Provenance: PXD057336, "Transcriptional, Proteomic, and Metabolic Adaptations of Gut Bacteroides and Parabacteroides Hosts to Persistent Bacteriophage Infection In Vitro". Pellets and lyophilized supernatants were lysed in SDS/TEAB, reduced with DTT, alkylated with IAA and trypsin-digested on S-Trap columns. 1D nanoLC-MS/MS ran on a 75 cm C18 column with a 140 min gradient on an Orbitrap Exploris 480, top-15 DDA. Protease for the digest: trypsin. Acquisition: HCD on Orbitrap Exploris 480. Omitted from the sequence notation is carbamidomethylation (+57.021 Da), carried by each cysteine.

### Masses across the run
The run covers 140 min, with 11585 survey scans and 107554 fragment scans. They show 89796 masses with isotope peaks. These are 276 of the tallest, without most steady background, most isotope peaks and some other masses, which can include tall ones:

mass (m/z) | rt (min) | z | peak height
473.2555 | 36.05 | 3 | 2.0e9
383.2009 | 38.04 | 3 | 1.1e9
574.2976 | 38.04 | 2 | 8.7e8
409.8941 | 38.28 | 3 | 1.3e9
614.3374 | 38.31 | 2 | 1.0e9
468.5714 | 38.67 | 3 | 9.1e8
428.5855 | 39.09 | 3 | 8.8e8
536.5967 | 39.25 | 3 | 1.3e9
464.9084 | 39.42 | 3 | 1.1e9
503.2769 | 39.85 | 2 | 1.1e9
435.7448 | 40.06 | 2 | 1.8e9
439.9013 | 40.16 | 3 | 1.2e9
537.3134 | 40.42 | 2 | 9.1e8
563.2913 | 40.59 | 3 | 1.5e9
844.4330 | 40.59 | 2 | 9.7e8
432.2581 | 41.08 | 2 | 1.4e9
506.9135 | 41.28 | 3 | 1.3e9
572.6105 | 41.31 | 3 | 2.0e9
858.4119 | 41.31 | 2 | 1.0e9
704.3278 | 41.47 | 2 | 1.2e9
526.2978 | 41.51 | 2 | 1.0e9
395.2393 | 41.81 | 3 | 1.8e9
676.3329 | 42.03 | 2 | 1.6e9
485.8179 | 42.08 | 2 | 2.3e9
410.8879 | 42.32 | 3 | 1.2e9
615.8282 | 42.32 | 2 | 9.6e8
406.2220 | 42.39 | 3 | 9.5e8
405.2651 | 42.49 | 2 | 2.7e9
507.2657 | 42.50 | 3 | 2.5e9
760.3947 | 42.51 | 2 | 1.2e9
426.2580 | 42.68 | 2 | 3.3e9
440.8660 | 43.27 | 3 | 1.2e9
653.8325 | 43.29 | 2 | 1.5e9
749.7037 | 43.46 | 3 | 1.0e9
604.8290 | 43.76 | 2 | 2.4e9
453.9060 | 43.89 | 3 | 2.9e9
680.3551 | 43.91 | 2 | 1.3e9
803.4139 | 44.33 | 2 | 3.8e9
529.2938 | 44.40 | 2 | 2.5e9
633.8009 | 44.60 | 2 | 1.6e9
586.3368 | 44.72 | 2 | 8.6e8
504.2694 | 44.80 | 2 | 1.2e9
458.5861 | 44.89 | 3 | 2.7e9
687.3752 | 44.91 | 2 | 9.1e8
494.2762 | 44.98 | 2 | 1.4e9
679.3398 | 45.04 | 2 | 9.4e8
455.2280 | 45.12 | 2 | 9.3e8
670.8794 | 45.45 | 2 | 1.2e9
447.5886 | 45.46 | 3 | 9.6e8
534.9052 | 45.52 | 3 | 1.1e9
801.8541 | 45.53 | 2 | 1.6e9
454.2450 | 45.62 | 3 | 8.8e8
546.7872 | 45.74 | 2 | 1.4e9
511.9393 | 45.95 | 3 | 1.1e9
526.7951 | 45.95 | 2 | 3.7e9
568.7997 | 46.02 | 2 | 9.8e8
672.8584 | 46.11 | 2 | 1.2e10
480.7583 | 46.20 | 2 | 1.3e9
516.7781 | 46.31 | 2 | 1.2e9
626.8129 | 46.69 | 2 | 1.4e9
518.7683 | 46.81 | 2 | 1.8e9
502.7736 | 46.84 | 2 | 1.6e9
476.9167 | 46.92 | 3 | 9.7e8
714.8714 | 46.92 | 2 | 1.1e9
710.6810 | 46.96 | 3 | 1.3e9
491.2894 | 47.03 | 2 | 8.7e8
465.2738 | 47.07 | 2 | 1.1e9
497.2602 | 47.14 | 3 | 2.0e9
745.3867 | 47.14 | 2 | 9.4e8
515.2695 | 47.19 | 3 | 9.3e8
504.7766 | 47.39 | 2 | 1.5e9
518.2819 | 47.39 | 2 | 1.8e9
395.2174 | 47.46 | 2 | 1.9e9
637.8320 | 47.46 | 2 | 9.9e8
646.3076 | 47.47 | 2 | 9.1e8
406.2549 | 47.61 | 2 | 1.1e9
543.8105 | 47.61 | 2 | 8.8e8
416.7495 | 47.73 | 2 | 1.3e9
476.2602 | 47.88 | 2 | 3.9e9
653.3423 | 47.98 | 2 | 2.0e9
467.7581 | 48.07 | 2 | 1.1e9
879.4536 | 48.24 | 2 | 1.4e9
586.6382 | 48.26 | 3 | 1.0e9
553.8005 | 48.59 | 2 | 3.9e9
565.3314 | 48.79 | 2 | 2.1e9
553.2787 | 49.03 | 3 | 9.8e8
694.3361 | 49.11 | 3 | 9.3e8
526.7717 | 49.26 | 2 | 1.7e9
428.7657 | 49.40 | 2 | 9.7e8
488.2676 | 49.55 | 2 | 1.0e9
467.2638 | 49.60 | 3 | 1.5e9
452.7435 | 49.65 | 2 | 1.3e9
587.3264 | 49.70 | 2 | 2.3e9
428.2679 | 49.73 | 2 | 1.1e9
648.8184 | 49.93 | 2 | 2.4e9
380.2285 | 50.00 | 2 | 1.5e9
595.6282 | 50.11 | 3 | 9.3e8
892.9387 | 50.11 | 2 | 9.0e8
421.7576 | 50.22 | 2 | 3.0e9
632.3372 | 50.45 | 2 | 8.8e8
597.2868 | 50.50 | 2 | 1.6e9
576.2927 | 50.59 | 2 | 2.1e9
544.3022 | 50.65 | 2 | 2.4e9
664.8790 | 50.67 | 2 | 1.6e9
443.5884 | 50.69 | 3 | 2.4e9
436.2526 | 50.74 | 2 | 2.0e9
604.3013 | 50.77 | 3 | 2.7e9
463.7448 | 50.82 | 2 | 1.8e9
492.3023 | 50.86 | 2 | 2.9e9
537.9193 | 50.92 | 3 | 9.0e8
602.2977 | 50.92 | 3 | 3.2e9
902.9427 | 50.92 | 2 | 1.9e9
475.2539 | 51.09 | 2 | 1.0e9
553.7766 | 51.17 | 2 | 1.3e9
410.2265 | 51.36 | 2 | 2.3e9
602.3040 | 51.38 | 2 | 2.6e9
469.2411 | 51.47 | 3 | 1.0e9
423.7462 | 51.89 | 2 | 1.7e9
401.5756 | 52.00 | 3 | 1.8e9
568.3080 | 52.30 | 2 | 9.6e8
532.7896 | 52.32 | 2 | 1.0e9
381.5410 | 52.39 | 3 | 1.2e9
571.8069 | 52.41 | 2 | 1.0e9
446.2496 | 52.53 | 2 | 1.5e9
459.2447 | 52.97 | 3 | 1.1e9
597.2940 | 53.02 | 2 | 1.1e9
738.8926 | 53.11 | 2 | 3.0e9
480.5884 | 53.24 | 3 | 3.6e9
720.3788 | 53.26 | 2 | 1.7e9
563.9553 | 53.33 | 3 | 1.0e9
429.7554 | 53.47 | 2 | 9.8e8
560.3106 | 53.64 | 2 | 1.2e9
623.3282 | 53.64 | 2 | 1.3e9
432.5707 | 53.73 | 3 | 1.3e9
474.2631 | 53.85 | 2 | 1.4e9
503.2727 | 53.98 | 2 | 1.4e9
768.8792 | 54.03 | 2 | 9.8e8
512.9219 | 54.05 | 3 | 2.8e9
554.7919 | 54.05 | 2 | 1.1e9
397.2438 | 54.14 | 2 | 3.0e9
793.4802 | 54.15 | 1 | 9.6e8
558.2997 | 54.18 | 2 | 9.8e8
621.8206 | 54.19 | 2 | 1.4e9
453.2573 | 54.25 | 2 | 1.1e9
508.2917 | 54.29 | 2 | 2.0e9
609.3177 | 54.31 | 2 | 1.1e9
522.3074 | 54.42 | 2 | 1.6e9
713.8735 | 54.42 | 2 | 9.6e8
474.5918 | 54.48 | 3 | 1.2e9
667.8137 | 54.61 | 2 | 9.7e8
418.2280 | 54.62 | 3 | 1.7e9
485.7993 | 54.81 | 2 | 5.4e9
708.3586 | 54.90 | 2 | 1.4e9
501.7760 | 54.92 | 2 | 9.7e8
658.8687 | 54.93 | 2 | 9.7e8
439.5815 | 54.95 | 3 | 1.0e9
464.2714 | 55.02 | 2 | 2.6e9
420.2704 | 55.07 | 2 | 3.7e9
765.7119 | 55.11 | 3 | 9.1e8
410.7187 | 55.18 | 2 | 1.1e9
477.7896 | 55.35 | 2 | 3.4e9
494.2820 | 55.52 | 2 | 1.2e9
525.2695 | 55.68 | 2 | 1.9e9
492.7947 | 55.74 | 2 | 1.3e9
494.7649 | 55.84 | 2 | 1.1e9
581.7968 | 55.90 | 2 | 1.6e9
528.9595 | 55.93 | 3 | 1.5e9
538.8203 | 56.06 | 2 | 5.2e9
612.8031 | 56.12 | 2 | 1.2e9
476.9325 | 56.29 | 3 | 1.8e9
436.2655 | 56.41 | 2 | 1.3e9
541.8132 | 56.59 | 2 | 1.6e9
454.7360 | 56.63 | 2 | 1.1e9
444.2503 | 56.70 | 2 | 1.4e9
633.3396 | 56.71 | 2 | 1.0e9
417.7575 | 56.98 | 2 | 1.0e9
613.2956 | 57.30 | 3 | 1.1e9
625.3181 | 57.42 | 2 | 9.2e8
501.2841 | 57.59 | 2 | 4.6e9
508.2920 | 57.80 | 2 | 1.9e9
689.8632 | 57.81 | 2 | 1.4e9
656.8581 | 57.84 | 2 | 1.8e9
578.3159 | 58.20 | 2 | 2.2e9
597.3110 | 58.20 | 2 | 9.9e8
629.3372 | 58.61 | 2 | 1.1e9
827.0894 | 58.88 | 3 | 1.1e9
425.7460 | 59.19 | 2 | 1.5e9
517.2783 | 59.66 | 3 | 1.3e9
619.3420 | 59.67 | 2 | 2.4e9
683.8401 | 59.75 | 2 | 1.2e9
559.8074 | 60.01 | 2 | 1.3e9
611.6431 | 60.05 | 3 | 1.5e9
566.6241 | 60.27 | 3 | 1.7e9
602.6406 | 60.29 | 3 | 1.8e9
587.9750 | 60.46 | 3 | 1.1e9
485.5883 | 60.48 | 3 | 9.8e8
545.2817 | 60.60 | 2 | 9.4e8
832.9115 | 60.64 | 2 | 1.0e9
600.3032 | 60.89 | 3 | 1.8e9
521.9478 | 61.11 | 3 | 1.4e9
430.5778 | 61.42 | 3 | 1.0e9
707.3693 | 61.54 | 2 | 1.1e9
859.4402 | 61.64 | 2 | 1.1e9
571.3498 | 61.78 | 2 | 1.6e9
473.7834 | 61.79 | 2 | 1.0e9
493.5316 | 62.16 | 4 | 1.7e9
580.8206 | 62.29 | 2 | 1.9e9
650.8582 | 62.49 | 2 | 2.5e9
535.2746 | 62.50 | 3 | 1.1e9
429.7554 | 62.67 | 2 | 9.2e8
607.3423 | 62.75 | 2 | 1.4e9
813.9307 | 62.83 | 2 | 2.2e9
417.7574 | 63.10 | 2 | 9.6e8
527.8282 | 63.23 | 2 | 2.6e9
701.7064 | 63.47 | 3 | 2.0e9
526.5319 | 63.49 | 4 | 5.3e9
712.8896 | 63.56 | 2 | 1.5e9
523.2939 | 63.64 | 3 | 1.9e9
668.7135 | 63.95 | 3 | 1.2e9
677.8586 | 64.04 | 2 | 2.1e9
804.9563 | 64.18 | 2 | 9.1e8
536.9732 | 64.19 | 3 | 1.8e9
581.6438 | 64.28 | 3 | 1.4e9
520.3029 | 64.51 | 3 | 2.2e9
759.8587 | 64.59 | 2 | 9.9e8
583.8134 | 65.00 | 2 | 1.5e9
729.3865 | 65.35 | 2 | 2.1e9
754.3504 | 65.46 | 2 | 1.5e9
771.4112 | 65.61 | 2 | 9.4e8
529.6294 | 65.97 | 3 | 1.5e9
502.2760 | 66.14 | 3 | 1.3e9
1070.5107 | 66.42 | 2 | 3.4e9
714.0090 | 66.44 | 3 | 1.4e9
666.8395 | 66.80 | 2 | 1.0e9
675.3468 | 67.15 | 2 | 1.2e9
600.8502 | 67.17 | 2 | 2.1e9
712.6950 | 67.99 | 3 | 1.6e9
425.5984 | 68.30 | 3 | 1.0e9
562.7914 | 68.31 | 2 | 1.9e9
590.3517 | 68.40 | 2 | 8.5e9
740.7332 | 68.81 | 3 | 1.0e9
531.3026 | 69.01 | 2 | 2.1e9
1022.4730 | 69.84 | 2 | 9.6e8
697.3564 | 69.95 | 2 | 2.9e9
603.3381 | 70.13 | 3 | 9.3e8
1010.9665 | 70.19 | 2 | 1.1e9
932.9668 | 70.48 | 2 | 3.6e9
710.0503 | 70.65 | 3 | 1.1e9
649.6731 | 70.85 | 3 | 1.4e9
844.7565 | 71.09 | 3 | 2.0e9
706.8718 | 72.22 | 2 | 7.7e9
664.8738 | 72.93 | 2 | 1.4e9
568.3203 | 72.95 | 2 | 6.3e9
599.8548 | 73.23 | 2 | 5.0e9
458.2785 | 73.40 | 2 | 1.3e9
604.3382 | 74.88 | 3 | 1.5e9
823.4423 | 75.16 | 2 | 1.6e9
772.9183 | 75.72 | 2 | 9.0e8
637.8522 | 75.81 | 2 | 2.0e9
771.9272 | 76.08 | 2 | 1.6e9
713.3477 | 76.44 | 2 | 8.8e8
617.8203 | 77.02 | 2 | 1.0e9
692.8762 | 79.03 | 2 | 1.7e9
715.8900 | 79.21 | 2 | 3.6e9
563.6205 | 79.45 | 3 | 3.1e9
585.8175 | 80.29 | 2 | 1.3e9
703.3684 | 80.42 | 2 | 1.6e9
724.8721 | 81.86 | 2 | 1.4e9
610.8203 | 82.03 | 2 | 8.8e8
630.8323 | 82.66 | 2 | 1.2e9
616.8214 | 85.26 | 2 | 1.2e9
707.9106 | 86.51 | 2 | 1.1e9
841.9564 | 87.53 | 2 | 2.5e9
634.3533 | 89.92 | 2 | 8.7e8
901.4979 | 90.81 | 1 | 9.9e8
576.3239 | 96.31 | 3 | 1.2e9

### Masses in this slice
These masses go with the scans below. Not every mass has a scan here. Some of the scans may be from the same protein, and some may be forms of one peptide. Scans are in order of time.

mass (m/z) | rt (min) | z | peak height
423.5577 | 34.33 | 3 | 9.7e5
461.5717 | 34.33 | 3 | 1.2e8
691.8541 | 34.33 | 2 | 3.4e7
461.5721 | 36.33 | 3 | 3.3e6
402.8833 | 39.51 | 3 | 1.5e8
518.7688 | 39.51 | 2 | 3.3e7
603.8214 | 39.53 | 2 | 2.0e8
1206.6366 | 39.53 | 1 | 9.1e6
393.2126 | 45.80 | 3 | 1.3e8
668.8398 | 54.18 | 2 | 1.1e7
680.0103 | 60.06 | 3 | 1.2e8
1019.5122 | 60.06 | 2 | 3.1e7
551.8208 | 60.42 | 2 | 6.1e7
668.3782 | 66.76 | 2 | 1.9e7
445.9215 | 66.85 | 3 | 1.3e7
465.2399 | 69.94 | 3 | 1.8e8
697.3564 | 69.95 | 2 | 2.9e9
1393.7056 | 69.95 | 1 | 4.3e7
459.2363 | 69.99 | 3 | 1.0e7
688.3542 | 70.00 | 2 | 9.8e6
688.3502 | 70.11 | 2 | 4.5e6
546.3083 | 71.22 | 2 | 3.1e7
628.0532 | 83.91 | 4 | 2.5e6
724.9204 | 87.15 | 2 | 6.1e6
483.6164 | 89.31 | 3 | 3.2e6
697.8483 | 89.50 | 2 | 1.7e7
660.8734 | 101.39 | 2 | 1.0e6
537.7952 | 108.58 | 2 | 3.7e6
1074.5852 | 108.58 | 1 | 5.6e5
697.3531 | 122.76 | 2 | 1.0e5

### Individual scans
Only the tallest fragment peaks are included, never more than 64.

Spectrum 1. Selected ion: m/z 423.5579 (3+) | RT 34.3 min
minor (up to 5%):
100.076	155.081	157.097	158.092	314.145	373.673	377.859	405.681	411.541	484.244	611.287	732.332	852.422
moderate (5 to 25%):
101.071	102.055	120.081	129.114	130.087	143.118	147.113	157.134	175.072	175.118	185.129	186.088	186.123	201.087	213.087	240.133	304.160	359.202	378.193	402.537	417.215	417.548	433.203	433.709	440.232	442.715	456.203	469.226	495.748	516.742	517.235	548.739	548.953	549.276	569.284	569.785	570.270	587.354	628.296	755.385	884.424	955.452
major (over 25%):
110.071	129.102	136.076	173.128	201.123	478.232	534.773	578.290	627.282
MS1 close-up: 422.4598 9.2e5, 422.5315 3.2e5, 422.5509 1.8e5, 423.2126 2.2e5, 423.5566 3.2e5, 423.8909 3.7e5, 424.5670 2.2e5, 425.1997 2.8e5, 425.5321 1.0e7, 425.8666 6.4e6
Ion assignments:
* 175.118 = y(1) +R
* 304.160 = y(2) +E
* 433.203 = y(3) +E
* 627.282 = y(5) +GH
* 314.145 = y(5) 2+
* 755.385 = y(6) +K
* 378.193 = y(6) 2+
* 884.424 = y(7) +E
* 442.715 = y(7) 2+
* 955.452 = y(8) +A
* 478.232 = y(8) 2+
* 534.773 = y(9) 2+ +I
* 578.290 = y(10) 2+ +S
* 201.123 = b(2) +IS
* 158.092 = y(1)-NH3
* 433.709 = y(7)-H2O 2+
* 469.226 = y(8)-H2O 2+
* 569.284 = y(10)-H2O 2+
* 173.128 = a(2)
* 417.548 = prec-H2O 3+
* 157.134 = internal IA-CO
* 185.129 = internal IA
* 186.123 = internal KG
* 201.087 = internal AE
* 102.055 = immonium E
* 110.071 = immonium H
* 129.114 = immonium R
Top hit: ISIAEKGHEER (99%)
From: Rubrerythrin (DWX27_14390, A0AAQ0RRC4, Bacteroides intestinalis)

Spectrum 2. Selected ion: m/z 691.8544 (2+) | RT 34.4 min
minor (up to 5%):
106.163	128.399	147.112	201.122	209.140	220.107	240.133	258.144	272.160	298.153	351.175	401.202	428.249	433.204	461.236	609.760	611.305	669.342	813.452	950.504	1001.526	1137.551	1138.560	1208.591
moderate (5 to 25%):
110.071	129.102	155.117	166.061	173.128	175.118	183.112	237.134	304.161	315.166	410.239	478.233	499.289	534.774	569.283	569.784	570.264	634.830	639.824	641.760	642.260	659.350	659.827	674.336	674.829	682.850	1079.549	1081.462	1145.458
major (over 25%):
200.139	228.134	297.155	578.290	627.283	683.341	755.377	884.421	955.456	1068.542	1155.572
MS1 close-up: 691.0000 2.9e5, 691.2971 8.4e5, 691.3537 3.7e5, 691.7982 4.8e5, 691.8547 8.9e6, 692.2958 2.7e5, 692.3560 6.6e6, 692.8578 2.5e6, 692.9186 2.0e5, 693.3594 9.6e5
Compared with scan 1, this peptide measures about 114.04 Da heavier. The two peak together, so the shorter may have broken off the longer in the ion source. Recurring here: that scan's y(3), y(5), y(6), y(7), y(8), y(8) 2+, y(9) 2+ and y(10) 2+. Moved by the same mass: scan 1's b(2) to 315.166 (b(3) here).
Ion assignments:
* 175.118 = y(1) +R
* 304.161 = y(2) +E
* 433.204 = y(3) +E
* 570.264 = y(4) +H
* 627.283 = y(5) +G
* 755.377 = y(6) +K
* 884.421 = y(7) +E
* 955.456 = y(8) +A
* 478.233 = y(8) 2+
* 1068.542 = y(9) +I
* 534.774 = y(9) 2+
* 1155.572 = y(10) +S
* 578.290 = y(10) 2+
* 634.830 = y(11) 2+ +I
* 228.134 = b(2) +NI
* 315.166 = b(3) +S
* 428.249 = b(4) +I
* 499.289 = b(5) +A
* 813.452 = b(8) +EKG
* 950.504 = b(9) +H
* 1079.549 = b(10) +E
* 1208.591 = b(11) +E
* 569.283 = y(10)-H2O 2+
* 297.155 = b(3)-H2O
* 410.239 = b(4)-H2O
* 611.305 = b(6)-NH3
* 200.139 = a(2)
* 682.850 = prec-H2O 2+
* 683.341 = prec-NH3 2+
* 173.128 = internal IS-CO
* 183.112 = internal IS-H2O
* 201.122 = internal IS
* 240.133 = internal EK-H2O
* 258.144 = internal EK
* 272.160 = internal SIA
* 401.202 = internal SIAE
* 110.071 = immonium H
* 569.784 = y(10)-H2O 2+ M+1
Top hit: NISIAEKGHEER (99%)
From: Rubrerythrin (DWX27_14390, A0AAQ0RRC4, Bacteroides intestinalis)

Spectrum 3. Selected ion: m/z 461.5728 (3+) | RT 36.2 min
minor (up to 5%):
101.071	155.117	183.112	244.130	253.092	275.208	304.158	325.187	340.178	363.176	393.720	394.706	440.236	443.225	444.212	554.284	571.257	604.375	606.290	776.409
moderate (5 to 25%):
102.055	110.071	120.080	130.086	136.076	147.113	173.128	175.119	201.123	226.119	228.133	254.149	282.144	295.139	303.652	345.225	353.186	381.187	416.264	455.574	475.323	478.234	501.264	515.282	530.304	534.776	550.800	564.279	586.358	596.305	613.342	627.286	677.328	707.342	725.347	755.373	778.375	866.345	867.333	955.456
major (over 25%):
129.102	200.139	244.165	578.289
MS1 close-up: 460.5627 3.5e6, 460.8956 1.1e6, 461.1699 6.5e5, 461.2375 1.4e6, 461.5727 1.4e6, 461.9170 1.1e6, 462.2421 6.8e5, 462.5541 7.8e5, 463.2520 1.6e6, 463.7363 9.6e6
Same neutral mass as scan 2, in a different charge state, but 2 min later. The peaks in common include that scan's y(1), y(2), y(5), y(6), y(8), y(8) 2+, y(9) 2+ and y(10) 2+.
Ion assignments:
* 175.119 = y(1) +R
* 304.158 = y(2) +E
* 627.286 = y(5) +GHE
* 755.373 = y(6) +K
* 955.456 = y(8) +AE
* 478.234 = y(8) 2+
* 534.776 = y(9) 2+ +I
* 578.289 = y(10) 2+ +S
* 228.133 = b(2) +NI
* 200.139 = a(2)
* 455.574 = prec-H2O 3+
* 102.055 = immonium E
* 110.071 = immonium H
Top hit: NISIAEKGHEER (95%)
From: Rubrerythrin (DWX27_14390, A0AAQ0RRC4, Bacteroides intestinalis)
Apparently also in the isolation window: KDHPQVM[Oxidation]NAAVR [z=3] - b(2) 244.130, y(3) 345.225, b(3) 381.187, y(5) 530.304, y(7) 776.409

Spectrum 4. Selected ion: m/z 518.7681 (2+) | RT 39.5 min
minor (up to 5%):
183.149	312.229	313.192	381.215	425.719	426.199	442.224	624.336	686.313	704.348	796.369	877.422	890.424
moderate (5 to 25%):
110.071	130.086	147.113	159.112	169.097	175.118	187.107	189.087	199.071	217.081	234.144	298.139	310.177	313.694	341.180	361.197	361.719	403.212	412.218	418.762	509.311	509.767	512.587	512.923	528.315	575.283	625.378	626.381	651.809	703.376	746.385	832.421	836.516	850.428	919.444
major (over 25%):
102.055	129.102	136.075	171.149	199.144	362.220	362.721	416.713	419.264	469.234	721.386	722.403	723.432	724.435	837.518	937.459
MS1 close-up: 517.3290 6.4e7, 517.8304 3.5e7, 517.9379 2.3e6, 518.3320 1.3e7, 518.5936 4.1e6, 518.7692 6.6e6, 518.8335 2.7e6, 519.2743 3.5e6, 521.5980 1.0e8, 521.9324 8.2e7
Ion assignments:
* 147.113 = y(1) +K
* 310.177 = y(2) +Y
* 381.215 = y(3) +A
* 509.311 = y(4) +K
* 624.336 = y(5) +D
* 721.386 = y(6) +P
* 361.197 = y(6) 2+
* 850.428 = y(7) +E
* 425.719 = y(7) 2+
* 937.459 = y(8) +S
* 469.234 = y(8) 2+
* 187.107 = b(2) +VS
* 890.424 = b(8)
* 129.102 = y(1)-H2O
* 130.086 = y(1)-NH3
* 703.376 = y(6)-H2O
* 832.421 = y(7)-H2O
* 416.713 = y(7)-H2O 2+
* 919.444 = y(8)-H2O
* 169.097 = b(2)-H2O
* 298.139 = b(3)-H2O
* 159.112 = a(2)
* 509.767 = prec-H2O 2+
* 341.180 = internal PDK
* 412.218 = internal PDKA
* 575.283 = internal PDKAY
* 102.055 = immonium E
* 136.075 = immonium Y
Top hit: VSEPDKAYK (99%)
From: ACT domain protein (HMPREF2531_03267, A0A139L3C4, Bacteroides intestinalis)

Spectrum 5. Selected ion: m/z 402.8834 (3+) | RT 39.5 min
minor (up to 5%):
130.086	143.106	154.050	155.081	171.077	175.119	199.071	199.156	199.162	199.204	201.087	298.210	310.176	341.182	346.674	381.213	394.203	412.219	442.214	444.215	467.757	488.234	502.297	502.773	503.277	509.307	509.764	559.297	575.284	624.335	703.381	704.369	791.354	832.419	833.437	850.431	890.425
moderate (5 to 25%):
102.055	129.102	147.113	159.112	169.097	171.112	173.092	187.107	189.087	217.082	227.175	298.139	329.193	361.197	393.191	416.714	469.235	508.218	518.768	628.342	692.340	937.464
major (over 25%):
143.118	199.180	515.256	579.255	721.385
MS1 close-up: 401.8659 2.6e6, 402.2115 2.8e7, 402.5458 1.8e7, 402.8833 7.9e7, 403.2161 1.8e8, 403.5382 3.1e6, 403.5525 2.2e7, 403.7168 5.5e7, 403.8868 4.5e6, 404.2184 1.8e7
Compared with scan 4, this peptide measures about 170.11 Da heavier. The two peak together, so the shorter may have broken off the longer in the ion source. Recurring here: that scan's y(3), y(4), y(5), y(6), y(6) 2+, y(7), y(8) and y(8) 2+.
Ion assignments:
* 147.113 = y(1) +K
* 310.176 = y(2) +Y
* 381.213 = y(3) +A
* 509.307 = y(4) +K
* 624.335 = y(5) +D
* 721.385 = y(6) +P
* 361.197 = y(6) 2+
* 850.431 = y(7) +E
* 937.464 = y(8) +S
* 469.235 = y(8) 2+
* 518.768 = y(9) 2+ +V
* 171.112 = b(2) +GI
* 129.102 = y(1)-H2O
* 130.086 = y(1)-NH3
* 703.381 = y(6)-H2O
* 832.419 = y(7)-H2O
* 416.714 = y(7)-H2O 2+
* 509.764 = y(9)-H2O 2+
* 143.118 = a(2)
* 341.182 = internal PDK
* 412.219 = internal PDKA
* 575.284 = internal PDKAY
* 102.055 = immonium E
Top hit: GIVSEPDKAYK (99%)
From: ACT domain protein (HMPREF2531_03267, A0A139L3C4, Bacteroides intestinalis)
Apparently also in the isolation window: LIADAM[Oxidation]R [z=2] - y(1) 175.119, b(2) 227.175, b(3) 298.210, y(3) 393.191, y(4) 508.218, y(5) 579.255, y(6) 692.340

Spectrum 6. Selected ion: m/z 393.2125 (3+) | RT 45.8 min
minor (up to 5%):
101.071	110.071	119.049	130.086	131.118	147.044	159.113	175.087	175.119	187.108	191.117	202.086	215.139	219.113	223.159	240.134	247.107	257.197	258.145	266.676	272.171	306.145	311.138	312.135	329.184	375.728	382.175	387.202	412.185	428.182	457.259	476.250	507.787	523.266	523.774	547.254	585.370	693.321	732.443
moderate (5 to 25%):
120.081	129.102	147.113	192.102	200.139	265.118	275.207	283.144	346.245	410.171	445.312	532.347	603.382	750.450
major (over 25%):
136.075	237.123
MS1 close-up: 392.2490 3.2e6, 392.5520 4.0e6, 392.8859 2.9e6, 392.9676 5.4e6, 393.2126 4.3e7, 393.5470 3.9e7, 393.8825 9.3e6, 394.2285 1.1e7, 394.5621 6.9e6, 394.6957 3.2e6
Ion assignments:
* 147.113 = y(1) +K
* 275.207 = y(2) +K
* 346.245 = y(3) +A
* 445.312 = y(4) +V
* 223.159 = y(4) 2+
* 532.347 = y(5) +S
* 266.676 = y(5) 2+
* 603.382 = y(6) +A
* 750.450 = y(7) +F
* 375.728 = y(7) 2+
* 457.259 = y(8) 2+ +Y
* 507.787 = y(9) 2+ +T
* 265.118 = b(2) +YT
* 428.182 = b(3) +Y
* 129.102 = y(1)-H2O
* 130.086 = y(1)-NH3
* 257.197 = y(2)-H2O
* 585.370 = y(6)-H2O
* 732.443 = y(7)-H2O
* 247.107 = b(2)-H2O
* 410.171 = b(3)-H2O
* 237.123 = a(2)
* 159.113 = internal SV-CO
* 187.108 = internal SV
* 191.117 = internal FA-CO
* 200.139 = internal AK
* 219.113 = internal FA
* 240.134 = internal ASV-H2O
* 258.145 = internal ASV
* 283.144 = internal YF-CO
* 306.145 = internal FAS
* 311.138 = internal YF
* 329.184 = internal ASVA
* 382.175 = internal YFA
* 412.185 = internal TYF
* 120.081 = immonium F
* 136.075 = immonium Y
Top hit: YTYFASVAKK (99%)
From: Rubrerythrin (DWX27_14390, A0AAQ0RRC4, Bacteroides intestinalis)

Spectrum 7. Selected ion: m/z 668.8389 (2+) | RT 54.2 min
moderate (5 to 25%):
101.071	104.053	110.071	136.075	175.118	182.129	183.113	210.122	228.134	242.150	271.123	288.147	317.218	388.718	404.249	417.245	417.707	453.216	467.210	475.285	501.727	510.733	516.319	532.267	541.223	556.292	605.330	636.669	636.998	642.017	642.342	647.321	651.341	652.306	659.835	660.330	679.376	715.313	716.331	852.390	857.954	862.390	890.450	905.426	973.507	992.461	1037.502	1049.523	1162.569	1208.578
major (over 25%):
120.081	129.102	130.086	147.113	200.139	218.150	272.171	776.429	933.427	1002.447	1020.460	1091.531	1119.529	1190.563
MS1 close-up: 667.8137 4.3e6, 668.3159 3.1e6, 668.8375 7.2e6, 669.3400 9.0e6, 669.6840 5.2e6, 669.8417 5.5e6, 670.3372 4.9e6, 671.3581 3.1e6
Ion assignments:
* 147.113 = y(1) +K
* 218.150 = y(2) +A
* 317.218 = y(3) +V
* 404.249 = y(4) +S
* 475.285 = y(5) +A
* 1049.523 = y(9)
* 288.147 = b(2) +MR
* 862.390 = b(6)
* 933.427 = b(7) +A
* 1020.460 = b(8) +S
* 510.733 = b(8) 2+
* 1119.529 = b(9) +V
* 1190.563 = b(10) +A
* 129.102 = y(1)-H2O
* 130.086 = y(1)-NH3
* 200.139 = y(2)-H2O
* 605.330 = y(6)-NH3
* 271.123 = b(2)-NH3
* 1002.447 = b(8)-H2O
* 501.727 = b(8)-H2O 2+
* 905.426 = a(7)
* 992.461 = a(8)
* 1091.531 = a(9)
* 1162.569 = a(10)
* 659.835 = prec-H2O 2+
* 660.330 = prec-NH3 2+
* 104.053 = immonium M
* 120.081 = immonium F
* 136.075 = immonium Y
Top hit: MRYTYFASVAK (99%)
From: Rubrerythrin (DWX27_14390, A0AAQ0RRC4, Bacteroides intestinalis)

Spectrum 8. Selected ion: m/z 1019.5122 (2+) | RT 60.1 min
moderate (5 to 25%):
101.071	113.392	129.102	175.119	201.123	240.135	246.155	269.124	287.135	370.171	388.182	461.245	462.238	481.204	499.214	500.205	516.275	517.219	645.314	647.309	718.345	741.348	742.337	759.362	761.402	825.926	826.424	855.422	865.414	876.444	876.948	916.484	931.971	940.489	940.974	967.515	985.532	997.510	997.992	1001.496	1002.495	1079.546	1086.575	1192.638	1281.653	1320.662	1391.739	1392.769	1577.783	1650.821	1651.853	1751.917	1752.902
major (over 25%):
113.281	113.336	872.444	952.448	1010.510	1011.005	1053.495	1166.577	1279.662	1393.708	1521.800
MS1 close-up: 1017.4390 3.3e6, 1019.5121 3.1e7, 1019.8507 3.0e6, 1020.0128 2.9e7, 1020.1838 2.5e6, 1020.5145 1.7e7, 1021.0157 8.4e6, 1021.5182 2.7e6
Ion assignments:
* 175.119 = y(1) +R
* 246.155 = y(2) +A
* 461.245 = y(4) +SQ
* 647.309 = y(6) +GE
* 718.345 = y(7) +A
* 865.414 = y(8) +F
* 952.448 = y(9) +S
* 1053.495 = y(10) +T
* 1166.577 = y(11) +L
* 1279.662 = y(12) +L
* 1393.708 = y(13) +N
* 1521.800 = y(14) +K
* 761.402 = y(14) 2+
* 1650.821 = y(15) +E
* 825.926 = y(15) 2+
* 876.444 = y(16) 2+ +T
* 940.489 = y(17) 2+ +Q
* 287.135 = b(3) +GTQ
* 388.182 = b(4) +T
* 517.219 = b(5) +E
* 645.314 = b(6) +K
* 759.362 = b(7) +N
* 872.444 = b(8) +L
* 985.532 = b(9) +L
* 1086.575 = b(10) +T
* 1320.662 = b(12) +SF
* 1577.783 = b(15) +AGE
* 931.971 = y(17)-NH3 2+
* 269.124 = b(3)-H2O
* 370.171 = b(4)-H2O
* 499.214 = b(5)-H2O
* 500.205 = b(5)-NH3
* 741.348 = b(7)-H2O
* 742.337 = b(7)-NH3
* 855.422 = b(8)-NH3
* 967.515 = b(9)-H2O
* 1010.510 = prec-H2O 2+
* 1011.005 = prec-NH3 2+
* 101.071 = immonium Q
* 826.424 = y(15) 2+ M+1
* 876.948 = y(16) 2+ M+1
Top hit: GTQTEKNLLTSFAGESQAR (99%)
From: Rubrerythrin (DWX27_14390, A0AAQ0RRC4, Bacteroides intestinalis)

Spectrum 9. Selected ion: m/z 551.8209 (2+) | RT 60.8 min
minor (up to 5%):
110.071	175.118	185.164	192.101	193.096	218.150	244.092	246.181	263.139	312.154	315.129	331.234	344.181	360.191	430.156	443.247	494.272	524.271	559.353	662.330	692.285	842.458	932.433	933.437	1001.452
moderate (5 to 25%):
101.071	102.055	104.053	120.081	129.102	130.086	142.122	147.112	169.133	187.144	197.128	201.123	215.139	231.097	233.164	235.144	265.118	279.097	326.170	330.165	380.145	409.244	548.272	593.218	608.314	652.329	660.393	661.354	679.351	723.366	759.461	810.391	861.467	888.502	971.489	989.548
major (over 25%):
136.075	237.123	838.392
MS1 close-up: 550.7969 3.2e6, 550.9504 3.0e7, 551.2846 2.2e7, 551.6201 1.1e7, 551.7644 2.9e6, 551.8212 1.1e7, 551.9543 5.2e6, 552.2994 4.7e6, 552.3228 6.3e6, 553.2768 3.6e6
Ion assignments:
* 147.112 = y(1) +K
* 218.150 = y(2) +A
* 331.234 = y(3) +L
* 660.393 = y(6) +TEV
* 759.461 = y(7) +V
* 888.502 = y(8) +E
* 989.548 = y(9) +T
* 215.139 = b(2) +LT
* 344.181 = b(3) +E
* 443.247 = b(4) +V
* 129.102 = y(1)-H2O
* 130.086 = y(1)-NH3
* 201.123 = y(2)-NH3
* 197.128 = b(2)-H2O
* 326.170 = b(3)-H2O
* 187.144 = a(2)
* 312.154 = internal TEV-H2O
* 330.165 = internal TEV
* 102.055 = immonium E
Top hit: LTEVTEVLAK (99%)
From: ACT domain protein (HMPREF2531_03267, A0A139L3C4, Bacteroides intestinalis)
Apparently also in the isolation window: IEKEGLTAMANTAFR [z=3] - y(1) 175.118, y(4) 494.272, y(5) 608.314, y(6) 679.351, y(7) 810.391, b(8) 842.458

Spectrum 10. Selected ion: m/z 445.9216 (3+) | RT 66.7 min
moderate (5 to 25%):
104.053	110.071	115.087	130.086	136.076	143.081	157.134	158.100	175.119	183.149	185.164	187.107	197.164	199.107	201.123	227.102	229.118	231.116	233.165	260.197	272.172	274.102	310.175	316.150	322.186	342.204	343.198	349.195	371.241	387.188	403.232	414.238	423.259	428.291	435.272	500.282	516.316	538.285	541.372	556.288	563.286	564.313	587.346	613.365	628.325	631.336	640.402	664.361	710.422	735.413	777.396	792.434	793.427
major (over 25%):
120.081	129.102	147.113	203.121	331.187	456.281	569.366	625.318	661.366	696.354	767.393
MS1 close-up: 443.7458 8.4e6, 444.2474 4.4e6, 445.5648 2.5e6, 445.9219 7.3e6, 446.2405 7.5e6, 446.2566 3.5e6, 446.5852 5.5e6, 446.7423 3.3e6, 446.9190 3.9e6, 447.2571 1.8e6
Ion assignments:
* 147.113 = y(1) +K
* 310.175 = y(2) +Y
* 423.259 = y(3) +L
* 538.285 = y(4) +D
* 625.318 = y(5) +S
* 696.354 = y(6) +A
* 767.393 = y(7) +A
* 343.198 = b(3) +KVD
* 456.281 = b(4) +L
* 569.366 = b(5) +L
* 640.402 = b(6) +A
* 129.102 = y(1)-H2O
* 130.086 = y(1)-NH3
* 541.372 = a(5)
* 274.102 = internal ASD
* 316.150 = internal SDL
* 342.204 = internal DLL
* 387.188 = internal ASDL
* 136.076 = immonium Y
Top hit: KVDLLAASDLYK (99%)
From: ACT domain protein (HMPREF2531_03267, A0A139L3C4, Bacteroides intestinalis)
Apparently also in the isolation window: DVDKGLPIEVPR [z=3] - y(1) 175.119, y(2) 272.172, y(3) 371.241, y(4) 500.282, y(5) 613.365, b(6) 628.325, y(6) 710.422

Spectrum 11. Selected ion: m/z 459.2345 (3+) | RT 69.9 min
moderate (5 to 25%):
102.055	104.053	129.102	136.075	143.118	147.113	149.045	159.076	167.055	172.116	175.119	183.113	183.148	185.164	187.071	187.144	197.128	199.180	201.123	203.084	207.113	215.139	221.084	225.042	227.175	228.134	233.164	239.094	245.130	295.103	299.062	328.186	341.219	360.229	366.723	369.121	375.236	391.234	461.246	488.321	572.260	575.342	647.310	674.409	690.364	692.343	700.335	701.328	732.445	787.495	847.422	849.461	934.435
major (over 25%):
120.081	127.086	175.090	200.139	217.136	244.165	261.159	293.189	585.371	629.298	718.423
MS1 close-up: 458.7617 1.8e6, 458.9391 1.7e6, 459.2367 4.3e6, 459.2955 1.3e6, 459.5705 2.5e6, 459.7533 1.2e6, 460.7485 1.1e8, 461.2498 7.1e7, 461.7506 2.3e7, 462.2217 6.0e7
Ion assignments:
* 175.119 = y(1) +R
* 461.246 = y(4) +SQA
* 629.298 = y(6) +GE[Dehydrated]
* 700.335 = y(7) +A
* 934.435 = y(9) +SF
* 228.134 = b(2) +NL
* 341.219 = b(3) +L
* 200.139 = a(2)
* 120.081 = immonium F
Top hit: NLLTSFAGE[Dehydrated]SQAR (65%)
From: Rubrerythrin (DWX27_14390, A0AAQ0RRC4, Bacteroides intestinalis), if the peptide is right

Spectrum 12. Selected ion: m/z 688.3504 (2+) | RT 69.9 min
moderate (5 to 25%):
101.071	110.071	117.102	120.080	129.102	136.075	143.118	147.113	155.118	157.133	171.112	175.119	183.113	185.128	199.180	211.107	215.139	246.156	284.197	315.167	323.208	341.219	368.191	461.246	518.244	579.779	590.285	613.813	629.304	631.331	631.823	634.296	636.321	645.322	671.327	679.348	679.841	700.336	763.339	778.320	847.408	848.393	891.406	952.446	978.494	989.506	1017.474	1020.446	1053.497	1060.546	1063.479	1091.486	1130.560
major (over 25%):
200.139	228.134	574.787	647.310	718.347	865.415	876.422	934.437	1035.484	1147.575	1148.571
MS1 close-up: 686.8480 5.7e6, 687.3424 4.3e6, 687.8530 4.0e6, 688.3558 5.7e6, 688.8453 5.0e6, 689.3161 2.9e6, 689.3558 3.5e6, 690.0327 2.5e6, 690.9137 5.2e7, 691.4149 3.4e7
Against scan 8, the neutral mass is about 662.32 Da lighter. Recurring here: that scan's y(1), y(2), y(4), y(6), y(7), y(8) and y(9).
Ion assignments:
* 175.119 = y(1) +R
* 246.156 = y(2) +A
* 461.246 = y(4) +SQ
* 590.285 = y(5) +E
* 647.310 = y(6) +G
* 718.347 = y(7) +A
* 865.415 = y(8) +F
* 952.446 = y(9) +S
* 1035.484 = y(10) +T[Dehydrated]
* 518.244 = y(10) 2+
* 1148.571 = y(11) +L
* 574.787 = y(11) 2+
* 631.331 = y(12) 2+ +L
* 228.134 = b(2) +NL
* 341.219 = b(3) +L
* 629.304 = y(6)-H2O
* 700.336 = y(7)-H2O
* 847.408 = y(8)-H2O
* 848.393 = y(8)-NH3
* 934.437 = y(9)-H2O
* 1017.474 = y(10)-H2O
* 211.107 = b(2)-NH3
* 323.208 = b(3)-H2O
* 200.139 = a(2)
* 679.348 = prec-H2O 2+
* 679.841 = prec-NH3 2+
* 101.071 = immonium Q
* 120.080 = immonium F
Top hit: NLLT[Dehydrated]SFAGESQAR (70%) or NLLTS[Dehydrated]FAGESQAR (20%)
From: Rubrerythrin (DWX27_14390, A0AAQ0RRC4, Bacteroides intestinalis)

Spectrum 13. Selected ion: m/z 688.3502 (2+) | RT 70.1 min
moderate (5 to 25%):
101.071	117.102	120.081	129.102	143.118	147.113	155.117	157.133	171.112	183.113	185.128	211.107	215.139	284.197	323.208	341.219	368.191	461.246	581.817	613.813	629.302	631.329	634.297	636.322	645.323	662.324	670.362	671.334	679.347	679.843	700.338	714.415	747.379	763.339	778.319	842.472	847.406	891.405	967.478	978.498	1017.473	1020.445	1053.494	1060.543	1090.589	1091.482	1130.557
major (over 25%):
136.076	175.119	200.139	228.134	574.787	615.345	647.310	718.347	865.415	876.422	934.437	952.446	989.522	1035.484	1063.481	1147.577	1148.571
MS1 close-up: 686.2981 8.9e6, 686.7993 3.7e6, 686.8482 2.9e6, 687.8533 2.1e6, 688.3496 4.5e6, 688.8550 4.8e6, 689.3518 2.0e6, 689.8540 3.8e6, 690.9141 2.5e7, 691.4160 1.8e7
Against scan 8, the neutral mass is about 662.32 Da lighter. The peaks in common include scan 8's y(1), y(4), y(6), y(7), y(8) and y(9).
Ion assignments:
* 175.119 = y(1) +R
* 461.246 = y(4) +SQA
* 647.310 = y(6) +GE
* 718.347 = y(7) +A
* 865.415 = y(8) +F
* 952.446 = y(9) +S
* 1035.484 = y(10) +T[Dehydrated]
* 1148.571 = y(11) +L
* 574.787 = y(11) 2+
* 631.329 = y(12) 2+ +L
* 228.134 = b(2) +NL
* 341.219 = b(3) +L
* 1130.557 = b(11)
* 629.302 = y(6)-H2O
* 700.338 = y(7)-H2O
* 847.406 = y(8)-H2O
* 934.437 = y(9)-H2O
* 1017.473 = y(10)-H2O
* 211.107 = b(2)-NH3
* 323.208 = b(3)-H2O
* 200.139 = a(2)
* 679.347 = prec-H2O 2+
* 679.843 = prec-NH3 2+
* 101.071 = immonium Q
* 120.081 = immonium F
Top hit: NLLT[Dehydrated]SFAGESQAR (70%) or NLLTS[Dehydrated]FAGESQAR (20%)
From: Rubrerythrin (DWX27_14390, A0AAQ0RRC4, Bacteroides intestinalis)

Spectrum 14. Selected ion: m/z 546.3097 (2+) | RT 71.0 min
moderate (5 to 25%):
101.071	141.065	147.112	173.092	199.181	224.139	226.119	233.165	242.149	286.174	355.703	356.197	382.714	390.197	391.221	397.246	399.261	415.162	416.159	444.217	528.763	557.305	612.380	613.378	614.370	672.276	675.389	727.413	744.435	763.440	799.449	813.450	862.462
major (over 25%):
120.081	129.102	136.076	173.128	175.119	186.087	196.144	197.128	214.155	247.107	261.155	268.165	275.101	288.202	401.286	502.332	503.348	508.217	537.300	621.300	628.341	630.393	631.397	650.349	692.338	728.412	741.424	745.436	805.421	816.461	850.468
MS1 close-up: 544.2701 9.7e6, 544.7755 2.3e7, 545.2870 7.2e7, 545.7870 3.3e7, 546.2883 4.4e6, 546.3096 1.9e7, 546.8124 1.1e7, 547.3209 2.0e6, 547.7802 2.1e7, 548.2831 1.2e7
Ion assignments:
* 147.112 = y(1) +K
* 261.155 = y(2) +N
* 390.197 = y(3) +E
* 650.349 = y(5) +FL
* 763.440 = y(6) +I
* 850.468 = y(7) +S
* 242.149 = b(2) +QL
* 129.102 = y(1)-H2O
* 224.139 = b(2)-H2O
* 813.450 = b(7)-H2O
* 101.071 = a(1)
* 214.155 = a(2)
* 537.300 = prec-H2O 2+
* 120.081 = immonium F
Top hit: QLSIFLENK (98%)
From: ACT domain protein (HMPREF2531_03267, A0A139L3C4, Bacteroides intestinalis)
Apparently also in the isolation window: ATILALGEM[Oxidation]R [z=2] - b(2) 173.092, y(1) 175.119, b(3) 286.174, b(4) 399.261, y(4) 508.217, y(5) 621.300, y(6) 692.338, y(7) 805.421

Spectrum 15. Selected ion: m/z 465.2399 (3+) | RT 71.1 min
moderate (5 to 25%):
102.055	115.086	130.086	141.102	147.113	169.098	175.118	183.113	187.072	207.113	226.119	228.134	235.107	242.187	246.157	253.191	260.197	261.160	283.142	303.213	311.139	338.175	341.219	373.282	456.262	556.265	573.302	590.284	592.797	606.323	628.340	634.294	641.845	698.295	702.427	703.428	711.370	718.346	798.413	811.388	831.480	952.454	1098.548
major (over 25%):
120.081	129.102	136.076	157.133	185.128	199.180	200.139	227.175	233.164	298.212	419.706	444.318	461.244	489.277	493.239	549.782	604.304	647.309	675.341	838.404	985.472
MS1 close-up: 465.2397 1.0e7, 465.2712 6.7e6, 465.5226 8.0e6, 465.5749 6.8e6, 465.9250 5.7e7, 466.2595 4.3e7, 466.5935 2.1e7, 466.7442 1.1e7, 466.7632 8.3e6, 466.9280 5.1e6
Compared with scan 8, this peptide measures about 644.31 Da lighter. Shared peaks include scan 8's y(1), y(2), y(4), y(6), y(7) and y(9). Moved by the same mass: that scan's b(8) to 228.134 (b(2) here), b(9) to 341.219 (b(3) here).
Ion assignments:
* 175.118 = y(1) +R
* 246.157 = y(2) +A
* 461.244 = y(4) +SQ
* 590.284 = y(5) +E
* 647.309 = y(6) +G
* 718.346 = y(7) +A
* 952.454 = y(9) +SF
* 228.134 = b(2) +NL
* 341.219 = b(3) +L
* 200.139 = a(2)
* 102.055 = immonium E
* 120.081 = immonium F
Top hit: NLLTSFAGESQAR (99%)
From: Rubrerythrin (DWX27_14390, A0AAQ0RRC4, Bacteroides intestinalis)
Apparently also in the isolation window: IALLFYADGEKR [z=3] - b(2) 185.128, b(3) 298.212, y(2) 303.213, y(4) 489.277, y(5) 604.304, y(6) 675.341, y(7) 838.404, y(8) 985.472, y(9) 1098.548

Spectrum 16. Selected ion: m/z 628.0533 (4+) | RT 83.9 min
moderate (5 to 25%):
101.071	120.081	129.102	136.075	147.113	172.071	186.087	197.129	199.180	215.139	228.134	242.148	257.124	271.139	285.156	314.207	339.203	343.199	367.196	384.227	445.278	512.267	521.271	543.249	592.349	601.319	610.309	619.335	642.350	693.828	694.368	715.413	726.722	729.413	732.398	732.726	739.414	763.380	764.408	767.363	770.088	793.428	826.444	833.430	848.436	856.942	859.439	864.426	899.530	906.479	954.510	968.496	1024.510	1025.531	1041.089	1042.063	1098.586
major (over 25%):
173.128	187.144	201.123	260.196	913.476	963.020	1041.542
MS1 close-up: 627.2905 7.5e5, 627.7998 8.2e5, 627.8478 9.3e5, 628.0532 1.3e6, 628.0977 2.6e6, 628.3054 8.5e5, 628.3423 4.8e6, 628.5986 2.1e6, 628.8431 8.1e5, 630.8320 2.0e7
Ion assignments:
* 147.113 = y(1) +K
* 693.828 = y(12) 2+
* 767.363 = y(13) 2+ +F
* 859.439 = y(15) 2+ +AI
* 129.102 = y(1)-H2O
* 201.123 = y(2)-NH3
* 101.071 = immonium Q
* 120.081 = immonium F
* 136.075 = immonium Y
Top hit: EGYEQIAAIFTETADQEKEHAK as its M+1 isotope (50%)
From: Rubrerythrin (DWX27_14390, A0AAQ0RRC4, Bacteroides intestinalis), if the peptide is right

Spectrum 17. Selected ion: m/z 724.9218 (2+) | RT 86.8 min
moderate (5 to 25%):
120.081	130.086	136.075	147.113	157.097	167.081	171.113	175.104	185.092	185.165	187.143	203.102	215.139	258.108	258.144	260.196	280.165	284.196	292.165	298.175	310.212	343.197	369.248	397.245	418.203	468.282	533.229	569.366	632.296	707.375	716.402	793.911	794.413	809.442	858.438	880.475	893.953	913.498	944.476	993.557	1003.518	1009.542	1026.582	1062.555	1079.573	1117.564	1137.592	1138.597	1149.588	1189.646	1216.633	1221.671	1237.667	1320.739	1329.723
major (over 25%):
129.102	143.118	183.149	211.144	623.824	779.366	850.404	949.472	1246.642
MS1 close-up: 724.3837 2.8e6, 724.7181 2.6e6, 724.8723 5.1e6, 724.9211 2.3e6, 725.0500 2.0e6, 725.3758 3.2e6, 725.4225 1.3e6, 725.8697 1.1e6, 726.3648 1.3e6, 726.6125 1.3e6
Compared with scan 10, the neutral mass is about 113.09 Da heavier. Recurring here: that scan's b(3) and b(5). Shifted by that mass: scan 10's y(1) to 260.196 (y(2) here), y(6) to 809.442 (y(7) here), y(7) to 880.475 (y(8) here).
Ion assignments:
* 260.196 = y(2) +KL
* 809.442 = y(7)
* 880.475 = y(8) +A
* 993.557 = y(9) +L
* 1221.671 = y(11) +DL
* 1320.739 = y(12) +V
* 343.197 = b(3) +KVD
* 569.366 = b(5) +LL
* 913.498 = b(9)
* 1026.582 = b(10) +L
* 1189.646 = b(11) +Y
* 211.144 = b(2)-NH3
* 716.402 = prec-NH3 2+
* 369.248 = internal LLAA
* 136.075 = immonium Y
Top hit: KVDLLAASDLYKL (99%)
From: ACT domain protein (HMPREF2531_03267, A0A139L3C4, Bacteroides intestinalis)
Apparently also in the isolation window: TTPSIVAFVDGGER [z=2] - b(2) 203.102, y(4) 418.203, y(5) 533.229, y(6) 632.296, y(7) 779.366, y(8) 850.404, y(9) 949.472, y(10) 1062.555, y(11) 1149.588, y(12) 1246.642

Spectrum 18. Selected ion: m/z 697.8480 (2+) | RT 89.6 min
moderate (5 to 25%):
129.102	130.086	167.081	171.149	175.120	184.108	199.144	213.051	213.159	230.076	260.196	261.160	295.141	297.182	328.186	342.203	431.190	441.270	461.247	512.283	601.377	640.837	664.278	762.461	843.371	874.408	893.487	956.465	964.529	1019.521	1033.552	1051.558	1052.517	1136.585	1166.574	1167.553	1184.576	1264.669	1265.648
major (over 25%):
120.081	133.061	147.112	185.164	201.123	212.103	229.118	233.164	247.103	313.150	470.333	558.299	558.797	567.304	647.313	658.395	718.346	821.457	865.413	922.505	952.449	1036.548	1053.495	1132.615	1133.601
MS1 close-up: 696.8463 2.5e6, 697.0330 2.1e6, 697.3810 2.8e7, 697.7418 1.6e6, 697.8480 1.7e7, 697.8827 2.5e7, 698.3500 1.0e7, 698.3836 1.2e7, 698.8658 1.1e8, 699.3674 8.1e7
Relative to scan 15, this peptide measures about 0.98 Da heavier. Recurring here: that scan's y(1), y(4), y(6), y(7) and y(9). Moved by the same mass: that scan's b(2) to 229.118, b(3) to 342.203.
Ion assignments:
* 175.120 = y(1) +R
* 461.247 = y(4) +SQA
* 647.313 = y(6) +GE
* 718.346 = y(7) +A
* 865.413 = y(8) +F
* 952.449 = y(9) +S
* 1053.495 = y(10) +T
* 1166.574 = y(11) +L
* 229.118 = b(2) +N[Deamidated]L
* 342.203 = b(3) +L
* 201.123 = a(2)
* 120.081 = immonium F
Top hit: N[Deamidated]LLTSFAGESQAR (95%)
From: Rubrerythrin (DWX27_14390, A0AAQ0RRC4, Bacteroides intestinalis)

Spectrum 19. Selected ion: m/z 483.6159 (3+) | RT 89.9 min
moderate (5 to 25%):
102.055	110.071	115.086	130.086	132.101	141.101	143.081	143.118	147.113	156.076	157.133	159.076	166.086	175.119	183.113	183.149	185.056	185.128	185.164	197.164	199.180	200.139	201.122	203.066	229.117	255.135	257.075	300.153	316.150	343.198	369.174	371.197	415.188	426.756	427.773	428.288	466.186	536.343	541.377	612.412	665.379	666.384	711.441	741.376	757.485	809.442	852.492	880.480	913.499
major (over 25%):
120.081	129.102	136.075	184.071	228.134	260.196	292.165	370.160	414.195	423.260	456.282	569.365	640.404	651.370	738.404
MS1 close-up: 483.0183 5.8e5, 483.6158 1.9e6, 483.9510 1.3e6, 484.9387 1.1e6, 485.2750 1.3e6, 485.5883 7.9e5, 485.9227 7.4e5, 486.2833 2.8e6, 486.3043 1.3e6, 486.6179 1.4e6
The same neutral mass as scan 17, at another charge, but 3 min later. Shared peaks include that scan's b(3), b(5), b(9), y(2), y(7) and y(8).
Ion assignments:
* 132.101 = y(1) +L
* 260.196 = y(2) +K
* 423.260 = y(3) +Y
* 536.343 = y(4) +L
* 651.370 = y(5) +D
* 738.404 = y(6) +S
* 809.442 = y(7) +A
* 880.480 = y(8) +A
* 343.198 = b(3) +KVD
* 456.282 = b(4) +L
* 569.365 = b(5) +L
* 640.404 = b(6) +A
* 711.441 = b(7) +A
* 913.499 = b(9) +SD
* 428.288 = a(4)
* 612.412 = a(6)
* 316.150 = internal SDL
* 136.075 = immonium Y
Top hit: KVDLLAASDLYKL (99%)
From: ACT domain protein (HMPREF2531_03267, A0A139L3C4, Bacteroides intestinalis)

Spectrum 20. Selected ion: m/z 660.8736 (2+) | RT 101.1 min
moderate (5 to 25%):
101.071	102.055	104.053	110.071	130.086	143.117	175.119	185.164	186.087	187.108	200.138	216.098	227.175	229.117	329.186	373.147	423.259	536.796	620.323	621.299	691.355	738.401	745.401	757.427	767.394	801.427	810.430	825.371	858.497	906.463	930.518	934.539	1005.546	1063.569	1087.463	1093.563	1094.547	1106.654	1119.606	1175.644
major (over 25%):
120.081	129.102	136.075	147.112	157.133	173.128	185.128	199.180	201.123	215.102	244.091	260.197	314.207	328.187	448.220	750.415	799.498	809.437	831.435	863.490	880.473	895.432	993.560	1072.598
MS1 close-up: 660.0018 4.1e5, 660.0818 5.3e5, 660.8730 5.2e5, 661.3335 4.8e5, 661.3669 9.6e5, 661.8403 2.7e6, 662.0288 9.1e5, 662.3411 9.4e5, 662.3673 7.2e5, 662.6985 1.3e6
Compared with scan 19, the neutral mass is about 128.09 Da lighter. Shared peaks include scan 19's y(2), y(3), y(6), y(7) and y(8). Moved by the same mass: scan 19's b(3) to 215.102 (b(2) here), b(4) to 328.187 (b(3) here).
Ion assignments:
* 260.197 = y(2) +KL
* 423.259 = y(3) +Y
* 738.401 = y(6) +SDL
* 809.437 = y(7) +A
* 880.473 = y(8) +A
* 993.560 = y(9) +L
* 1106.654 = y(10) +L
* 215.102 = b(2) +VD
* 328.187 = b(3) +L
* 767.394 = b(8)-H2O
* 187.108 = a(2)
* 136.075 = immonium Y
Top hit: VDLLAASDLYKL (99%)
From: ACT domain protein (HMPREF2531_03267, A0A139L3C4, Bacteroides intestinalis)

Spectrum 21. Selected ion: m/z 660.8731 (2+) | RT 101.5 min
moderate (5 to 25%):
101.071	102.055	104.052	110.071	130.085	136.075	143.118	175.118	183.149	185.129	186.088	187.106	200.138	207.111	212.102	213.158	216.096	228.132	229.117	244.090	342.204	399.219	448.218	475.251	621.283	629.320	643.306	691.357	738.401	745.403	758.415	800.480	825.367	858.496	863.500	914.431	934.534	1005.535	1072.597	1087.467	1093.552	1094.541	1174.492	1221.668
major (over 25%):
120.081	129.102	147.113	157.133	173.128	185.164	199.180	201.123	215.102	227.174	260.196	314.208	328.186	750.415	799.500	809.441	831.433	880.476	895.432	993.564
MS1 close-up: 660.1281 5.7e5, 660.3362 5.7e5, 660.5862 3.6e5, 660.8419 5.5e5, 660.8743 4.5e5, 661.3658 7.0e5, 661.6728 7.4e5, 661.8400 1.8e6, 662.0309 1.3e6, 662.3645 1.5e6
The same precursor as scan 20 and at about the same time. The peaks in common include that scan's b(2), b(3), y(2), y(6), y(7), y(8) and y(9).
Ion assignments:
* 260.196 = y(2) +KL
* 738.401 = y(6)
* 809.441 = y(7) +A
* 880.476 = y(8) +A
* 993.564 = y(9) +L
* 1221.668 = y(11) +DL
* 215.102 = b(2) +VD
* 328.186 = b(3) +L
* 187.106 = a(2)
* 342.204 = internal DLL
* 136.075 = immonium Y
Top hit: VDLLAASDLYKL (99%)
From: ACT domain protein (HMPREF2531_03267, A0A139L3C4, Bacteroides intestinalis)

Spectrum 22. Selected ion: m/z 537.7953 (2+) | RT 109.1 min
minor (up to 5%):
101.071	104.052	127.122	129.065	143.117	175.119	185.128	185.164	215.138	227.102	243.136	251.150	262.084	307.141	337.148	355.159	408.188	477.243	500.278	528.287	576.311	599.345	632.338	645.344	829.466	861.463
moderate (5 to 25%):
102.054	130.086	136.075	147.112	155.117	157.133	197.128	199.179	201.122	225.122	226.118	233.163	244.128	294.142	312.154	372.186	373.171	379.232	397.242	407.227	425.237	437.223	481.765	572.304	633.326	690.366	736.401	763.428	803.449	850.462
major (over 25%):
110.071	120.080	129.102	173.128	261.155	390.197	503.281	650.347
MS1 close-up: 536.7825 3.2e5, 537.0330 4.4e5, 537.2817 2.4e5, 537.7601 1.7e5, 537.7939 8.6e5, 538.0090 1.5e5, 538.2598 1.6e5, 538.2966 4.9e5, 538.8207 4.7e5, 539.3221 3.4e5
Relative to scan 14, this peptide measures about 17.03 Da lighter. The peaks in common include that scan's y(1), y(2), y(3), y(5), y(6) and y(7). Moved by the same mass: scan 14's b(2) to 225.122.
Ion assignments:
* 147.112 = y(1) +K
* 261.155 = y(2) +N
* 390.197 = y(3) +E
* 503.281 = y(4) +L
* 650.347 = y(5) +F
* 763.428 = y(6) +I
* 850.462 = y(7) +S
* 225.122 = b(2) +[Gln->pyro-Glu]-QL
* 312.154 = b(3) +S
* 425.237 = b(4) +I
* 572.304 = b(5) +F
* 129.102 = y(1)-H2O
* 130.086 = y(1)-NH3
* 244.128 = y(2)-NH3
* 372.186 = y(3)-H2O
* 373.171 = y(3)-NH3
* 243.136 = y(4)-H2O 2+
* 632.338 = y(5)-H2O
* 633.326 = y(5)-NH3
* 294.142 = b(3)-H2O
* 407.227 = b(4)-H2O
* 197.128 = a(2)
* 397.242 = a(4)
* 173.128 = internal LS-CO
* 201.122 = internal LS
* 101.071 = immonium Q
* 102.054 = immonium E
* 120.080 = immonium F
Top hit: [Gln->pyro-Glu]-QLSIFLENK (98%)
From: ACT domain protein (HMPREF2531_03267, A0A139L3C4, Bacteroides intestinalis)

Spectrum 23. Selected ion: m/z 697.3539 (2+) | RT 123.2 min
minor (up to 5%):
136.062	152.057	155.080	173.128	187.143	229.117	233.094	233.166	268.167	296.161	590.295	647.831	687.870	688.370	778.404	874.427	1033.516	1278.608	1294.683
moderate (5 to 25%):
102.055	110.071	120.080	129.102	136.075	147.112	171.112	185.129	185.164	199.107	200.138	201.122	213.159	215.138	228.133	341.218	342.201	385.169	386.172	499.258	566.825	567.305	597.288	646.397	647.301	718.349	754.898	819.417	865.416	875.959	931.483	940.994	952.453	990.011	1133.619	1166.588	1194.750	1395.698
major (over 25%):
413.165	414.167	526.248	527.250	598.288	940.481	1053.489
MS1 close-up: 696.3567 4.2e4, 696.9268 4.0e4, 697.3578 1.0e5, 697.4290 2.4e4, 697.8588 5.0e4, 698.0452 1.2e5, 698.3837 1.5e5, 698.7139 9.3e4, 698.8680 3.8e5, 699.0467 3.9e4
Same neutral mass as scan 15, at another charge, but 52 min later. Recurring here: scan 15's b(2), b(3), y(5), y(6), y(7) and y(9).
Ion assignments:
* 590.295 = y(5)
* 647.301 = y(6) +G
* 718.349 = y(7) +A
* 865.416 = y(8) +F
* 952.453 = y(9) +S
* 1053.489 = y(10) +T
* 527.250 = y(10) 2+
* 1166.588 = y(11) +L
* 228.133 = b(2) +NL
* 341.218 = b(3) +L
* 200.138 = a(2)
* 102.055 = immonium E
* 120.080 = immonium F
Top hit: NLLTSFAGESQAR (99%)
From: Rubrerythrin (DWX27_14390, A0AAQ0RRC4, Bacteroides intestinalis)

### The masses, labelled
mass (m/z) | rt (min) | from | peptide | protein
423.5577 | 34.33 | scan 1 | ISIAEKGHEER | Rubrerythrin (A0AAQ0RRC4)
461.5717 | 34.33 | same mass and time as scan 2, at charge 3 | NISIAEKGHEER | Rubrerythrin (A0AAQ0RRC4)
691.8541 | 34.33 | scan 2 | NISIAEKGHEER | Rubrerythrin (A0AAQ0RRC4)
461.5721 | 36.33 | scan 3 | NISIAEKGHEER | Rubrerythrin (A0AAQ0RRC4)
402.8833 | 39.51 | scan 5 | GIVSEPDKAYK | ACT domain protein (A0A139L3C4)
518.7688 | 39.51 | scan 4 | VSEPDKAYK | ACT domain protein (A0A139L3C4)
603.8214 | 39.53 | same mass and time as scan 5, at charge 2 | GIVSEPDKAYK | ACT domain protein (A0A139L3C4)
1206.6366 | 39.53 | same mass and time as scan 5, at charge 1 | GIVSEPDKAYK | ACT domain protein (A0A139L3C4)
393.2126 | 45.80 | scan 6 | YTYFASVAKK | Rubrerythrin (A0AAQ0RRC4)
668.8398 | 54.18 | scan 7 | MRYTYFASVAK | Rubrerythrin (A0AAQ0RRC4)
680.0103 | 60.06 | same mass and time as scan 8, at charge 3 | GTQTEKNLLTSFAGESQAR | Rubrerythrin (A0AAQ0RRC4)
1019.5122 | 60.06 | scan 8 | GTQTEKNLLTSFAGESQAR | Rubrerythrin (A0AAQ0RRC4)
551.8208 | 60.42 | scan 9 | LTEVTEVLAK | ACT domain protein (A0A139L3C4)
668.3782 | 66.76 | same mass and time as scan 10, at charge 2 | KVDLLAASDLYK | ACT domain protein (A0A139L3C4)
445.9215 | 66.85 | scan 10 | KVDLLAASDLYK | ACT domain protein (A0A139L3C4)
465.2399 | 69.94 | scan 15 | NLLTSFAGESQAR | Rubrerythrin (A0AAQ0RRC4)
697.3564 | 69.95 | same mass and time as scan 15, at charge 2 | NLLTSFAGESQAR | Rubrerythrin (A0AAQ0RRC4)
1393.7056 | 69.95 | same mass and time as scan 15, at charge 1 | NLLTSFAGESQAR | Rubrerythrin (A0AAQ0RRC4)
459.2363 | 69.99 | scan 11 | NLLTSFAGE[Dehydrated]SQAR (uncertain) | Rubrerythrin (A0AAQ0RRC4), if the peptide is right
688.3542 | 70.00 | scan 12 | NLLT[Dehydrated]SFAGESQAR (site uncertain) | Rubrerythrin (A0AAQ0RRC4)
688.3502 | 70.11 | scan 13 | NLLT[Dehydrated]SFAGESQAR (site uncertain) | Rubrerythrin (A0AAQ0RRC4)
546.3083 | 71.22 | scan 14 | QLSIFLENK | ACT domain protein (A0A139L3C4)
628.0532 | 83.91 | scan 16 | EGYEQIAAIFTETADQEKEHAK as its M+1 isotope (uncertain) | Rubrerythrin (A0AAQ0RRC4), if the peptide is right
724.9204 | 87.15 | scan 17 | KVDLLAASDLYKL | ACT domain protein (A0A139L3C4)
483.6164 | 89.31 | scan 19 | KVDLLAASDLYKL | ACT domain protein (A0A139L3C4)
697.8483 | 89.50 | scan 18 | N[Deamidated]LLTSFAGESQAR | Rubrerythrin (A0AAQ0RRC4)
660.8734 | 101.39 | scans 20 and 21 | VDLLAASDLYKL | ACT domain protein (A0A139L3C4)
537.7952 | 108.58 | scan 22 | [Gln->pyro-Glu]-QLSIFLENK | ACT domain protein (A0A139L3C4)
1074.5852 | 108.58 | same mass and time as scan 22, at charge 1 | [Gln->pyro-Glu]-QLSIFLENK | ACT domain protein (A0A139L3C4)
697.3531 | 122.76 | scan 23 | NLLTSFAGESQAR | Rubrerythrin (A0AAQ0RRC4)

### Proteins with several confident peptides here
- Scans 1, 2, 3, 6, 7, 8, 12, 13, 15, 18 and 23: 6 peptides of Rubrerythrin (DWX27_14390, A0AAQ0RRC4, Bacteroides intestinalis). These scans cover residues 7-37 and 124-135 of its 192 residues. Scans 11 and 16 may belong here too.
- Scans 4, 5, 9, 10, 14, 17, 19, 20, 21 and 22: 7 peptides of ACT domain protein (HMPREF2531_03267, A0A139L3C4, Bacteroides intestinalis). These scans cover residues 5-13, 17-26, 47-57 and 129-141 of its 141 residues.